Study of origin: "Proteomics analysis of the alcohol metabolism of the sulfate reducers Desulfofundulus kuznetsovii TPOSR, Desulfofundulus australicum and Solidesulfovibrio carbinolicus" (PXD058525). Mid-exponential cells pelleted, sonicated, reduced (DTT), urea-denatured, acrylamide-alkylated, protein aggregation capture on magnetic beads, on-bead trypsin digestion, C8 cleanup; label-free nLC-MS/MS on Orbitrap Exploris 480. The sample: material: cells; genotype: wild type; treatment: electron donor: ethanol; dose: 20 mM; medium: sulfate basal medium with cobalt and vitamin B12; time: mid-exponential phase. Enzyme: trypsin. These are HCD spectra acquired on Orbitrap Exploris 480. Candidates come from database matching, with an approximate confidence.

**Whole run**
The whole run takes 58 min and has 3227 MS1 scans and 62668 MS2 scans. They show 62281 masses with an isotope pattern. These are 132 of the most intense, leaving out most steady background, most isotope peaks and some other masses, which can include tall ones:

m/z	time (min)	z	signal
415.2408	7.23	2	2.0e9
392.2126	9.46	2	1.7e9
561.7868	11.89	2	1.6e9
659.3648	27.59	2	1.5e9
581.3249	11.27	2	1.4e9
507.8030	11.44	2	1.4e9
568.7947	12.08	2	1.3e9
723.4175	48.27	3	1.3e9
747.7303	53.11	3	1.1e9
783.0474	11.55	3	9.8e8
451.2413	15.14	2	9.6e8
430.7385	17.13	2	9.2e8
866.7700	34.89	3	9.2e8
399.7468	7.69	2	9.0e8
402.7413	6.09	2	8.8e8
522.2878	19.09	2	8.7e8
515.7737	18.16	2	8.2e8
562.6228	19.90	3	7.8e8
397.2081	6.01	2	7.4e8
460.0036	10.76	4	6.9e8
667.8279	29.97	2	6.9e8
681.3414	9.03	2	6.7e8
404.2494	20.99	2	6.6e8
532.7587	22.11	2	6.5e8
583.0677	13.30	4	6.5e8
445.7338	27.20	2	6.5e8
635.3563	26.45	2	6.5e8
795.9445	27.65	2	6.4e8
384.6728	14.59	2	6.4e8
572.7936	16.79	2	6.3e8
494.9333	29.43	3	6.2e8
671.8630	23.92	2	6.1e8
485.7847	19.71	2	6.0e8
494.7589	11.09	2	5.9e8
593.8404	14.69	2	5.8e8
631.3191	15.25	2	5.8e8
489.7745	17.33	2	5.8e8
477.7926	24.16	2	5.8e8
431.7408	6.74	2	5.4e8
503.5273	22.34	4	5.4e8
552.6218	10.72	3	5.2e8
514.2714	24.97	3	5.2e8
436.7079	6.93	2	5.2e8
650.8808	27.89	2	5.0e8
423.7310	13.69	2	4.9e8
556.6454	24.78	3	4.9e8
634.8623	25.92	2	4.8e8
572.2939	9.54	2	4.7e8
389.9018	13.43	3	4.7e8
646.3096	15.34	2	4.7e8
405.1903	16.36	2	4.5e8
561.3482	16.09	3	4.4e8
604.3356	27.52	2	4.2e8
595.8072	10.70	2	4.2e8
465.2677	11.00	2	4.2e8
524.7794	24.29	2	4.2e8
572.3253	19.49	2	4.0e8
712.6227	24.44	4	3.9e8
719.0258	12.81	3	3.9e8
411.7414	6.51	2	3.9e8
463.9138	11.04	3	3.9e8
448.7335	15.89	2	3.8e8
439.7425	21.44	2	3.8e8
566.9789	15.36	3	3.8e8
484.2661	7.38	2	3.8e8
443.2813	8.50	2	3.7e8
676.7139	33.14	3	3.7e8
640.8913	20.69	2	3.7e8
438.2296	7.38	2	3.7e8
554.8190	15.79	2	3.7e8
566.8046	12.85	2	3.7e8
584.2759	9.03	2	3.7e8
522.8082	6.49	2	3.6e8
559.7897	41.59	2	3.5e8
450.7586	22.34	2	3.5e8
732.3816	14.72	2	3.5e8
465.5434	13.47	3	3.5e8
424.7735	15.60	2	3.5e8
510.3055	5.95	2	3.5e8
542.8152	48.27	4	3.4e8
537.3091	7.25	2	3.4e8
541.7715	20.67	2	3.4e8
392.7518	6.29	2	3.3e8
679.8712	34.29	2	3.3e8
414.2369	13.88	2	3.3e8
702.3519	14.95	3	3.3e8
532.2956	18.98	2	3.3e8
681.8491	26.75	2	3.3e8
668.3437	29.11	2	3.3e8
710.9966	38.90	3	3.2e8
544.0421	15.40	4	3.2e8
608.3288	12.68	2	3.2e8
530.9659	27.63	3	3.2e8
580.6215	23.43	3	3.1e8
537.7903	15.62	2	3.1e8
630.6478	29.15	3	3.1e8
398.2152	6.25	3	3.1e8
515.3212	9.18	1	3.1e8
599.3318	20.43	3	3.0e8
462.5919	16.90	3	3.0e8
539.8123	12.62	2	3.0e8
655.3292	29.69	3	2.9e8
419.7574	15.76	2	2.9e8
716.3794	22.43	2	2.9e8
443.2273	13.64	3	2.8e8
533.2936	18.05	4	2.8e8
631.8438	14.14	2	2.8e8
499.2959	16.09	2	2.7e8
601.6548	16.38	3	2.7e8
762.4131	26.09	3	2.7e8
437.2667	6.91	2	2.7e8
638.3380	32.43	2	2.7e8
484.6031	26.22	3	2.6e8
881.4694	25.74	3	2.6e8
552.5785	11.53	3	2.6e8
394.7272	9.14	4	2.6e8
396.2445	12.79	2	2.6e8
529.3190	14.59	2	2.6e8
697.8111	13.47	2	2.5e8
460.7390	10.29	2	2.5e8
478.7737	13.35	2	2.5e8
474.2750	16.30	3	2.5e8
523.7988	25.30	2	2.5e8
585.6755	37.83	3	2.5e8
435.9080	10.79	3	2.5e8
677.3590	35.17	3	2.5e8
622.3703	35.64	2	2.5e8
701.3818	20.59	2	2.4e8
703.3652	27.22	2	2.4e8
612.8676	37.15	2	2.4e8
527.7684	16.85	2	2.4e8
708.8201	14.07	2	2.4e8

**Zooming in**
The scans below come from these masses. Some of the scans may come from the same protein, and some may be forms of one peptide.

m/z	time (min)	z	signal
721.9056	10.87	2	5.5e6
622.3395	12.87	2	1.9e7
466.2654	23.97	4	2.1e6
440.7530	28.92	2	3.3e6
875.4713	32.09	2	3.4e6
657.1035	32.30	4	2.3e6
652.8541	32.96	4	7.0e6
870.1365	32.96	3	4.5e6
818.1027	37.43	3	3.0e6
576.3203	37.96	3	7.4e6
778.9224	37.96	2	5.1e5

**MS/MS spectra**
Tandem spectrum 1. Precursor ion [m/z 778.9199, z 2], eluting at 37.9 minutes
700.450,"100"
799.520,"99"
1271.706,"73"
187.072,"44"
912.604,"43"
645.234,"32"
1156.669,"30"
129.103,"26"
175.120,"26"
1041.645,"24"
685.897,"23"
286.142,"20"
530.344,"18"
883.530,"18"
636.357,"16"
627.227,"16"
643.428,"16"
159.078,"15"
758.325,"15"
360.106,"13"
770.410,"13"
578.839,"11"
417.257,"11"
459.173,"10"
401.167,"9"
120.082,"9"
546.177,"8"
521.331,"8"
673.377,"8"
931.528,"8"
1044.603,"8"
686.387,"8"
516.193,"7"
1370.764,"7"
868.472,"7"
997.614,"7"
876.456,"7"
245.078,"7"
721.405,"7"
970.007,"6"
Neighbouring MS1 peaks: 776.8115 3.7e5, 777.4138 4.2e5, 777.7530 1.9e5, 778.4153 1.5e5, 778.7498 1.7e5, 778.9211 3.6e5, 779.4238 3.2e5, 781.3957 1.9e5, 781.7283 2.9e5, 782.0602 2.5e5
Assignments: y1 +R 175.120 | y3 +NK 417.257 | y4 +L 530.344 | y5 +L 643.428 | y6 +G 700.450 | y7 +V 799.520 | y8 +I 912.604 | y9 +E 1041.645 | y9++ 521.331 | y10 +D 1156.669 | y10++ 578.839 | y11 +D 1271.706 | y11++ 636.357 | y12 +V 1370.764 | y12++ 685.897 | y13++ +A 721.405 | b2 +DA 187.072 | b3 +V 286.142 | b4 +D 401.167 | b5 +D 516.193 | b6 +E 645.234 | b7 +I 758.325 | b6-H2O 627.227 | a2 159.078 | p-NH3++ 770.410 | int(DE) 245.078 | int(DDE) 360.106 | int(VDDE) 459.173
Call: DAVDDEIVGLLNKR (almost certain)
From: Bifunctional chorismate mutase/prephenate dehydratase (C3Y92_17730, A0A4P6HPF5, Solidesulfovibrio carbinolicus)

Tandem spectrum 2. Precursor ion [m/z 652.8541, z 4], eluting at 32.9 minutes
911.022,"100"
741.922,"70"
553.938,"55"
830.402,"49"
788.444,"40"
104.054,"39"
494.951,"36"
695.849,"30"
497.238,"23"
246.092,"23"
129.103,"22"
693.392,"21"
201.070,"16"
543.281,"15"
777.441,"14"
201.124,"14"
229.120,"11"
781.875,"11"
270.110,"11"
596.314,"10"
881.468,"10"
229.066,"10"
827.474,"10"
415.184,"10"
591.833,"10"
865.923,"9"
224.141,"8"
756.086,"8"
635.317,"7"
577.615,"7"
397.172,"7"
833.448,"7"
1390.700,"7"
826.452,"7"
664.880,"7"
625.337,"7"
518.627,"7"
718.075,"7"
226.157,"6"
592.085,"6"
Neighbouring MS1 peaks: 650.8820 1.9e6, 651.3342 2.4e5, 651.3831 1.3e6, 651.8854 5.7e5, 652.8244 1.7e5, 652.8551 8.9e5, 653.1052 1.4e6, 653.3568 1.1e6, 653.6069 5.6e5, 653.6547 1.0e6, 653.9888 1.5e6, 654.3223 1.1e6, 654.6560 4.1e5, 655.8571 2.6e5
Assignments: y11++ 664.880 | y12++ +G 693.392 | y13++ +P 741.922 | y13+++ 494.951 | y14++ +A 777.441 | y14+++ 518.627 | y17++ +PAV 911.022 | y21+++ 756.086 | y22+++ +P 788.444 | y23+++ +N 826.452 | b2 +MN 246.092 | b2-NH3 229.066 | int(SL) 201.124 | int(KP) 226.157 | int(PDTT) 415.184 | int(PDTTK) 543.281 | imm. M 104.054
Call: MNPDTTKPAVAPGSLEEALLEIRR (highly likely)
From: Bifunctional chorismate mutase/prephenate dehydratase (C3Y92_17730, A0A4P6HPF5, Solidesulfovibrio carbinolicus)

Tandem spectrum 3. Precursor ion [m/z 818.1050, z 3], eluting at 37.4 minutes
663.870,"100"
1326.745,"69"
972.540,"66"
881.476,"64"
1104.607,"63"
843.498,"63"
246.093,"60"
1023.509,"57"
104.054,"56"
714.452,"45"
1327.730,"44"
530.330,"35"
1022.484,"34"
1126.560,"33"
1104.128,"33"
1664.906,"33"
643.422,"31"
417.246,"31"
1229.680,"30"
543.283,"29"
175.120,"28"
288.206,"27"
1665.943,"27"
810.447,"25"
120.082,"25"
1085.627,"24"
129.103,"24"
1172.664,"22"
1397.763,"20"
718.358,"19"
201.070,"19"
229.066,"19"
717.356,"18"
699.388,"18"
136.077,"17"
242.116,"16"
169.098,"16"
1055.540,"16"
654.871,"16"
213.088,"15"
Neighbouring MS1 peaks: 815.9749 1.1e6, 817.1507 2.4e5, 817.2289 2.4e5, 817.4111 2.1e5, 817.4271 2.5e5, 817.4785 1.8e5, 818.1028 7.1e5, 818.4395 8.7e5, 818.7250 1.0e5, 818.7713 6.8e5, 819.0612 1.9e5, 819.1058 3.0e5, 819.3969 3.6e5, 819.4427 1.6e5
Against scan 2, the neutral mass is about 156.09 Da lighter. Recurring here: scan 2's b2. Shifted by that mass, divided by the ion's charge: that scan's y13++ to 663.870 (y12++ here), y14++ to 699.388 (y13++ here).
Assignments: y1 +R 175.120 | y2 +I 288.206 | y3 +E 417.246 | y4 +L 530.330 | y5 +L 643.422 | y6 +A 714.452 | y7 +E 843.498 | y8 +E 972.540 | y9 +L 1085.627 | y10 +S 1172.664 | y11 +G 1229.680 | y12 +P 1326.745 | y12++ 663.870 | y13 +A 1397.763 | y13++ 699.388 | y16 +PAV 1664.906 | b2 +MN 246.093 | b10 1055.540 | b11 +A 1126.560 | y12-H2O++ 654.871 | b2-NH3 229.066 | int(PA) 169.098 | int(PD) 213.088 | int(PGS) 242.116 | int(PDTTK) 543.283 | imm. M 104.054
Call: MNPDTTKPAVAPGSLEEALLEIR (almost certain)
From: Bifunctional chorismate mutase/prephenate dehydratase (C3Y92_17730, A0A4P6HPF5, Solidesulfovibrio carbinolicus)

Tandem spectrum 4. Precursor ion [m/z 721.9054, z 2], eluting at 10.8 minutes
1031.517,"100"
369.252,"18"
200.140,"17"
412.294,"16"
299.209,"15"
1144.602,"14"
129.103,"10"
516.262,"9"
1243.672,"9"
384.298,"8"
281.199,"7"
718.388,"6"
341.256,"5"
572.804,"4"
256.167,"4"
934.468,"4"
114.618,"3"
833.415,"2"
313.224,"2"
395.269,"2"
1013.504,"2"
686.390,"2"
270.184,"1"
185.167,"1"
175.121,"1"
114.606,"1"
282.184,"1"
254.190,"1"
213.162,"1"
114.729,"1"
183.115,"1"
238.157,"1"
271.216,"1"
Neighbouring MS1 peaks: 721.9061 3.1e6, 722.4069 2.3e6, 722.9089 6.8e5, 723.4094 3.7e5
Assignments: y1 +R 175.121 | y8 718.388 | y9 +D 833.415 | y10 +T 934.468 | y11 +P 1031.517 | y11++ 516.262 | y12 +I 1144.602 | y12++ 572.804 | y13 +V 1243.672 | y14++ +K 686.390 | b2 +AK 200.140 | b3 +V 299.209 | b4 +I 412.294 | y11-H2O 1013.504 | b2-NH3 183.115 | b3-H2O 281.199 | b3-NH3 282.184 | b4-NH3 395.269 | a3 271.216 | a4 384.298 | int(VI-CO) 185.167 | int(VI) 213.162 | int(KVI) 341.256
Call: AKVIPTDSTAAAAAR (almost certain)
From: Bifunctional chorismate mutase/prephenate dehydratase (C3Y92_17730, A0A4P6HPF5, Solidesulfovibrio carbinolicus)

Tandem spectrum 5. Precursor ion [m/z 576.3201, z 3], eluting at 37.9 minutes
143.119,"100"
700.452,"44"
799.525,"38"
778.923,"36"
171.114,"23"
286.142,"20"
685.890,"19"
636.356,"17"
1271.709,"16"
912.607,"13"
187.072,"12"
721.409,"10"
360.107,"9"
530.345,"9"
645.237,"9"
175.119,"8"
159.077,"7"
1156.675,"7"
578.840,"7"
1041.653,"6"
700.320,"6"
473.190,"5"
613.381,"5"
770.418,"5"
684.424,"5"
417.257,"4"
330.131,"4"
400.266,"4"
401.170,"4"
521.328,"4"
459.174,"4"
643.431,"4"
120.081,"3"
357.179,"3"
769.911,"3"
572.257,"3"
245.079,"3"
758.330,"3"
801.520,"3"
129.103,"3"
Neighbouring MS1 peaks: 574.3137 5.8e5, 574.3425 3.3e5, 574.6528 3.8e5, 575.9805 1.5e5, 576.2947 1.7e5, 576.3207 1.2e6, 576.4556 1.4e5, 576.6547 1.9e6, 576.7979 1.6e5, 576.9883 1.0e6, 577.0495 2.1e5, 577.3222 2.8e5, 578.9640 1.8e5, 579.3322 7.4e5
Relative to scan 1, this peptide measures about 170.11 Da heavier. The two peak together, so the shorter may have broken off the longer in the ion source. Recurring here: that scan's y9, y9++, y10, y10++, y11, y11++, y12++ and y13++. Shifted by that mass: scan 1's b2 to 357.179 (b4 here).
Assignments: y1 +R 175.119 | y3 +NK 417.257 | y4 +L 530.345 | y5 +L 643.431 | y6 +G 700.452 | y7 +V 799.525 | y7++ 400.266 | y8 +I 912.607 | y9 +E 1041.653 | y9++ 521.328 | y10 +D 1156.675 | y10++ 578.840 | y11 +D 1271.709 | y11++ 636.356 | y12++ +V 685.890 | y13++ +A 721.409 | y14++ +D 778.923 | b2 +GI 171.114 | b3 +D 286.142 | b4 +A 357.179 | y14-H2O++ 769.911 | a2 143.119 | int(DA-CO) 159.077 | int(DA) 187.072 | int(DE) 245.079 | int(VDD) 330.131 | int(DDE) 360.107 | int(DAVD) 401.170 | int(VDDE) 459.174 | int(DDEI) 473.190 | y14-H2O++ isotope 770.418
Call: GIDAVDDEIVGLLNKR (almost certain)
From: Bifunctional chorismate mutase/prephenate dehydratase (C3Y92_17730, A0A4P6HPF5, Solidesulfovibrio carbinolicus)

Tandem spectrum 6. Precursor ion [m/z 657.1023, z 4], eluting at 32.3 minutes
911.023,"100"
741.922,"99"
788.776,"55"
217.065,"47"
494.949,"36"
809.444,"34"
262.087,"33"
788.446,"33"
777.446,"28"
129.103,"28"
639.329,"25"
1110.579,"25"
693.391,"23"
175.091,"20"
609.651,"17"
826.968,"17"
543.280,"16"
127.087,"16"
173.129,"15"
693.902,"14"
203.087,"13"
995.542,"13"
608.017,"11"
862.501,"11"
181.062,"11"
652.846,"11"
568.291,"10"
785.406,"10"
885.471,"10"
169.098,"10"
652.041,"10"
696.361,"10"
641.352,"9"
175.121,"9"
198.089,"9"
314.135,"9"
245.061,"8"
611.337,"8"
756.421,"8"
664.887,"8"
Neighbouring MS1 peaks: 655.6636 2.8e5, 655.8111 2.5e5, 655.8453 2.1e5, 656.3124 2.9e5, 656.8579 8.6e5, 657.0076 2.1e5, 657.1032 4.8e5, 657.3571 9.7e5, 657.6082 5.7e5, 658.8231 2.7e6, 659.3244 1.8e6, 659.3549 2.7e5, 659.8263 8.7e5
Assignments: y1 +R 175.121 | y11++ 664.887 | y12++ +G 693.391 | y13++ +P 741.922 | y13+++ 494.949 | y14++ +A 777.446 | y15++ +V 826.968 | y16++ +A 862.501 | y17++ +P 911.023 | y22+++ 788.446 | b2 +M(ox)N 262.087 | b2-CH4SO 198.089 | b2-NH3 245.061 | int(PA) 169.098 | int(PDT) 314.135 | int(PDTTK) 543.280 | y22+++ isotope 788.776
Call: M(ox)NPDTTKPAVAPGSLEEALLEIRR via the M+1 peak (highly likely)
From: Bifunctional chorismate mutase/prephenate dehydratase (C3Y92_17730, A0A4P6HPF5, Solidesulfovibrio carbinolicus)

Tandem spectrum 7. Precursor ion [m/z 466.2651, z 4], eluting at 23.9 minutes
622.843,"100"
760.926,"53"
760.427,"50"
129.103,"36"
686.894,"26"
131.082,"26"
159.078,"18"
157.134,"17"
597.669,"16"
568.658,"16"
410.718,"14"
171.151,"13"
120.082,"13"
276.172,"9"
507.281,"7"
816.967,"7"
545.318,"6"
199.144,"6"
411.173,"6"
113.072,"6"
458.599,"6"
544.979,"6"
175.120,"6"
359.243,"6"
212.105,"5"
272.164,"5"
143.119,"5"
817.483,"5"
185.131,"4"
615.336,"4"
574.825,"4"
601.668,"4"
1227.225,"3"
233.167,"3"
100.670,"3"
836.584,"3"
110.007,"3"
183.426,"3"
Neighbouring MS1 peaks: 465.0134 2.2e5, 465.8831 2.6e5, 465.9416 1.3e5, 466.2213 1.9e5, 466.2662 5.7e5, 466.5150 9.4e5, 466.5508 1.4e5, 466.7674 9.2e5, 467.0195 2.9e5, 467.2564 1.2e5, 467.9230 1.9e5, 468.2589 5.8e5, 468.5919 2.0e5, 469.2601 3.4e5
Assignments: y1 +R 175.120 | y3 +LA 359.243 | y10++ 622.843 | y11++ +K 686.894 | y12++ +F 760.427 | y12+++ 507.281 | y13++ +I 816.967 | y13+++ 544.979 | y14+++ +A 568.658 | y15+++ +S 597.669 | b2 +AS 159.078 | b3-H2O 212.105 | a2 131.082 | int(AI-CO) 157.134 | int(AI) 185.131 | int(SAI) 272.164 | int(FK) 276.172 | imm. F 120.082 | y13+++ isotope 545.318 | y12++ isotope 760.926
Call: ASAIFKPFREQEVLAR (almost certain)
From: Bifunctional chorismate mutase/prephenate dehydratase (C3Y92_17730, A0A4P6HPF5, Solidesulfovibrio carbinolicus)

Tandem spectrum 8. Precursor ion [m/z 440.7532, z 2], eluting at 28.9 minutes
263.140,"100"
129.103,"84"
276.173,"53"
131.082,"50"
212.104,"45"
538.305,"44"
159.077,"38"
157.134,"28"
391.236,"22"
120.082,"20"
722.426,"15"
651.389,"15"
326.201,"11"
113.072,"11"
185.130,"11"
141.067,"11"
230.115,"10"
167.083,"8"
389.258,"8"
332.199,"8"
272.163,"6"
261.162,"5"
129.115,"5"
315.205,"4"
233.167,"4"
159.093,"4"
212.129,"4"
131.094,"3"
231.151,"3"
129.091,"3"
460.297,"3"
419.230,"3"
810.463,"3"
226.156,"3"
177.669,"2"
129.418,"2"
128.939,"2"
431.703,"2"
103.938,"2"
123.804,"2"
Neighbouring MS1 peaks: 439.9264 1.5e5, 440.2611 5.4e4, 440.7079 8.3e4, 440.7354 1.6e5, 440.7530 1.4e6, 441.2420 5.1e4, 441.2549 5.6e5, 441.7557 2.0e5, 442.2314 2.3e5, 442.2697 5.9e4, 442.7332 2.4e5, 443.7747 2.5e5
Assignments: y2 +PF 263.140 | y3 +K 391.236 | y4 +F 538.305 | y5 +I 651.389 | y5++ 326.201 | y6 +A 722.426 | b2 +AS 159.077 | b3 +A 230.115 | b2-H2O 141.067 | b3-H2O 212.104 | a2 131.082 | int(AI-CO) 157.134 | int(AI) 185.130 | int(KP) 226.156 | int(IF-CO) 233.167 | int(IF) 261.162 | int(SAI) 272.163 | int(FK) 276.173 | int(AIF) 332.199 | int(IFK) 389.258 | int(SAIF) 419.230 | int(AIFK) 460.297 | imm. F 120.082
Call: ASAIFKPF (almost certain)
From: Bifunctional chorismate mutase/prephenate dehydratase (C3Y92_17730, A0A4P6HPF5, Solidesulfovibrio carbinolicus)

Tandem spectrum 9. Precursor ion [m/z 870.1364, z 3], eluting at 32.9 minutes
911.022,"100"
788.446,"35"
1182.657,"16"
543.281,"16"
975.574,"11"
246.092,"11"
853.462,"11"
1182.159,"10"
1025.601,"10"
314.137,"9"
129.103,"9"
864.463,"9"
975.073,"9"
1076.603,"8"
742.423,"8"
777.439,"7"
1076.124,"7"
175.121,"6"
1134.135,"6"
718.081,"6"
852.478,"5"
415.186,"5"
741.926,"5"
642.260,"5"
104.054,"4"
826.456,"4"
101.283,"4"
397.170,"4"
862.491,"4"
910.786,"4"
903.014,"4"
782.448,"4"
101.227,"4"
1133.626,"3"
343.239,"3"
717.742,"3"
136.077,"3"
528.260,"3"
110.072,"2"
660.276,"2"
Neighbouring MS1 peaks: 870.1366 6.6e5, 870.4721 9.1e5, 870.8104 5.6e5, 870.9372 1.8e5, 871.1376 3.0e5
The same neutral mass as scan 2, in a different charge state and at about the same time. Shared peaks include that scan's b2, y13++, y14++, y17++, y22+++ and y23+++.
Assignments: y1 +R 175.121 | y13++ 741.926 | y14++ +A 777.439 | y16++ +AV 862.491 | y17++ +P 911.022 | y18++ +K 975.073 | y19++ +T 1025.601 | y20++ +T 1076.124 | y21++ +D 1133.626 | y22++ +P 1182.159 | y22+++ 788.446 | y23+++ +N 826.456 | b2 +MN 246.092 | b6 660.276 | b10++ 528.260 | b6-H2O 642.260 | p-NH3+++ 864.463 | int(PDT) 314.137 | int(PDTT) 415.186 | int(PDTTK) 543.281 | imm. M 104.054 | y13++ isotope 742.423 | y18++ isotope 975.574 | y21++ isotope 1134.135 | y22++ isotope 1182.657
Call: MNPDTTKPAVAPGSLEEALLEIRR (highly likely)
From: Bifunctional chorismate mutase/prephenate dehydratase (C3Y92_17730, A0A4P6HPF5, Solidesulfovibrio carbinolicus)

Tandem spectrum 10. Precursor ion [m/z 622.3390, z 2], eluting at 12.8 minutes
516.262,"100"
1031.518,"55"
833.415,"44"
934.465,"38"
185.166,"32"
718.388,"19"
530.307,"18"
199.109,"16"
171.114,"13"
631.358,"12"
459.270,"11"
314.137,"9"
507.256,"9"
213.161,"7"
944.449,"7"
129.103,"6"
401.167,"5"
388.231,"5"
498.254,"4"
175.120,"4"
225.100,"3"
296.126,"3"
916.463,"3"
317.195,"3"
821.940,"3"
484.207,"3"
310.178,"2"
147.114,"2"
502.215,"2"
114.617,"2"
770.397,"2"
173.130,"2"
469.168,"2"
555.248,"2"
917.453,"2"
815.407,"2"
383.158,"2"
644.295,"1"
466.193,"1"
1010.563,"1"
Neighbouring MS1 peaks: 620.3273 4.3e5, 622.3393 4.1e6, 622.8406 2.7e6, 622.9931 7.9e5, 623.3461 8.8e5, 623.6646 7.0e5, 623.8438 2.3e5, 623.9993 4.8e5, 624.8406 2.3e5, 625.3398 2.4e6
Relative to scan 4, the neutral mass is about 199.13 Da lighter. Recurring here: scan 4's y1, y8, y9, y10, y11 and y11++. Moved by the same mass: scan 4's b4 to 213.161 (b2 here).
Assignments: y1 +R 175.120 | y3 +AA 317.195 | y4 +A 388.231 | y5 +A 459.270 | y6 +A 530.307 | y7 +T 631.358 | y8 +S 718.388 | y9 +D 833.415 | y10 +T 934.465 | y11 +P 1031.518 | y11++ 516.262 | b2 +VI 213.161 | y9-H2O 815.407 | y11-H2O++ 507.256 | a2 185.166 | int(PT-CO) 171.114 | int(PT) 199.109 | int(PTD-H2O) 296.126 | int(PTD) 314.137 | int(PTDS) 401.167 | int(PTDST) 502.215
Call: VIPTDSTAAAAAR (almost certain)
From: Bifunctional chorismate mutase/prephenate dehydratase (C3Y92_17730, A0A4P6HPF5, Solidesulfovibrio carbinolicus)

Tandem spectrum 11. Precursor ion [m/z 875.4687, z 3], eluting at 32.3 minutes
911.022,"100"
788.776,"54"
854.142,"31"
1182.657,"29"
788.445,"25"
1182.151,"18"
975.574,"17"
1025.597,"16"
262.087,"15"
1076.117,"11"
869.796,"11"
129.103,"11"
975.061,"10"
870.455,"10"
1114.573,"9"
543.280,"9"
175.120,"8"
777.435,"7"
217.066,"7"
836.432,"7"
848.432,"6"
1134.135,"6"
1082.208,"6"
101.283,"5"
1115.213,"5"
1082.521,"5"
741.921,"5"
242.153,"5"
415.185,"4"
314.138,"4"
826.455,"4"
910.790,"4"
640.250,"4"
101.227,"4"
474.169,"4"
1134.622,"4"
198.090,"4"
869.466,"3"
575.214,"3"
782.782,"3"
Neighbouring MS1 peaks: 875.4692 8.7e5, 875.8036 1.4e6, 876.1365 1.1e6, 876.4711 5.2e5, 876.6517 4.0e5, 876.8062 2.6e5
Relative to scan 9, this peptide measures about 16.00 Da heavier. The peaks in common include that scan's y14++, y17++, y18++, y19++, y20++, y22++, y22+++ and y23+++. Moved by the same mass: scan 9's b2 to 262.087.
Assignments: y1 +R 175.120 | y13++ 741.921 | y14++ +A 777.435 | y17++ +PAV 911.022 | y18++ +K 975.061 | y19++ +T 1025.597 | y20++ +T 1076.117 | y22++ +PD 1182.151 | y22+++ 788.445 | y23+++ +N 826.455 | b2 +M(ox)N 262.087 | b4 +PD 474.169 | b5 +T 575.214 | b2-CH4SO 198.090 | b21-NH3++ 1082.521 | p-H2O+++ 869.466 | p-NH3+++ 869.796 | int(AVA) 242.153 | int(PDT) 314.138 | int(PDTT) 415.185 | int(PDTTK) 543.280 | y22+++ isotope 788.776 | y22++ isotope 1182.657
Call: M(ox)NPDTTKPAVAPGSLEEALLEIRR (highly likely)
From: Bifunctional chorismate mutase/prephenate dehydratase (C3Y92_17730, A0A4P6HPF5, Solidesulfovibrio carbinolicus)

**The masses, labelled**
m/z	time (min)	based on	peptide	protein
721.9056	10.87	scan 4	AKVIPTDSTAAAAAR	Bifunctional chorismate mutase/prephenate dehydratase (A0A4P6HPF5)
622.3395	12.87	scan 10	VIPTDSTAAAAAR	Bifunctional chorismate mutase/prephenate dehydratase (A0A4P6HPF5)
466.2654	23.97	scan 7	ASAIFKPFREQEVLAR	Bifunctional chorismate mutase/prephenate dehydratase (A0A4P6HPF5)
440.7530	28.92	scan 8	ASAIFKPF	Bifunctional chorismate mutase/prephenate dehydratase (A0A4P6HPF5)
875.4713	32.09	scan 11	M(ox)NPDTTKPAVAPGSLEEALLEIRR	Bifunctional chorismate mutase/prephenate dehydratase (A0A4P6HPF5)
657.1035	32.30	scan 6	M(ox)NPDTTKPAVAPGSLEEALLEIRR via the M+1 peak	Bifunctional chorismate mutase/prephenate dehydratase (A0A4P6HPF5)
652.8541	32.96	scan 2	MNPDTTKPAVAPGSLEEALLEIRR	Bifunctional chorismate mutase/prephenate dehydratase (A0A4P6HPF5)
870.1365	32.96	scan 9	MNPDTTKPAVAPGSLEEALLEIRR	Bifunctional chorismate mutase/prephenate dehydratase (A0A4P6HPF5)
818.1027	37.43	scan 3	MNPDTTKPAVAPGSLEEALLEIR	Bifunctional chorismate mutase/prephenate dehydratase (A0A4P6HPF5)
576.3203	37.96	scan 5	GIDAVDDEIVGLLNKR	Bifunctional chorismate mutase/prephenate dehydratase (A0A4P6HPF5)
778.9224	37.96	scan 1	DAVDDEIVGLLNKR	Bifunctional chorismate mutase/prephenate dehydratase (A0A4P6HPF5)

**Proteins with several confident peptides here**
- Scans 1, 2, 3, 4, 5, 6, 7, 8, 9, 10 and 11: 8 peptides of Bifunctional chorismate mutase/prephenate dehydratase (C3Y92_17730, A0A4P6HPF5, Solidesulfovibrio carbinolicus). These scans cover residues 1-40, 55-70 and 221-235 of its 384 residues.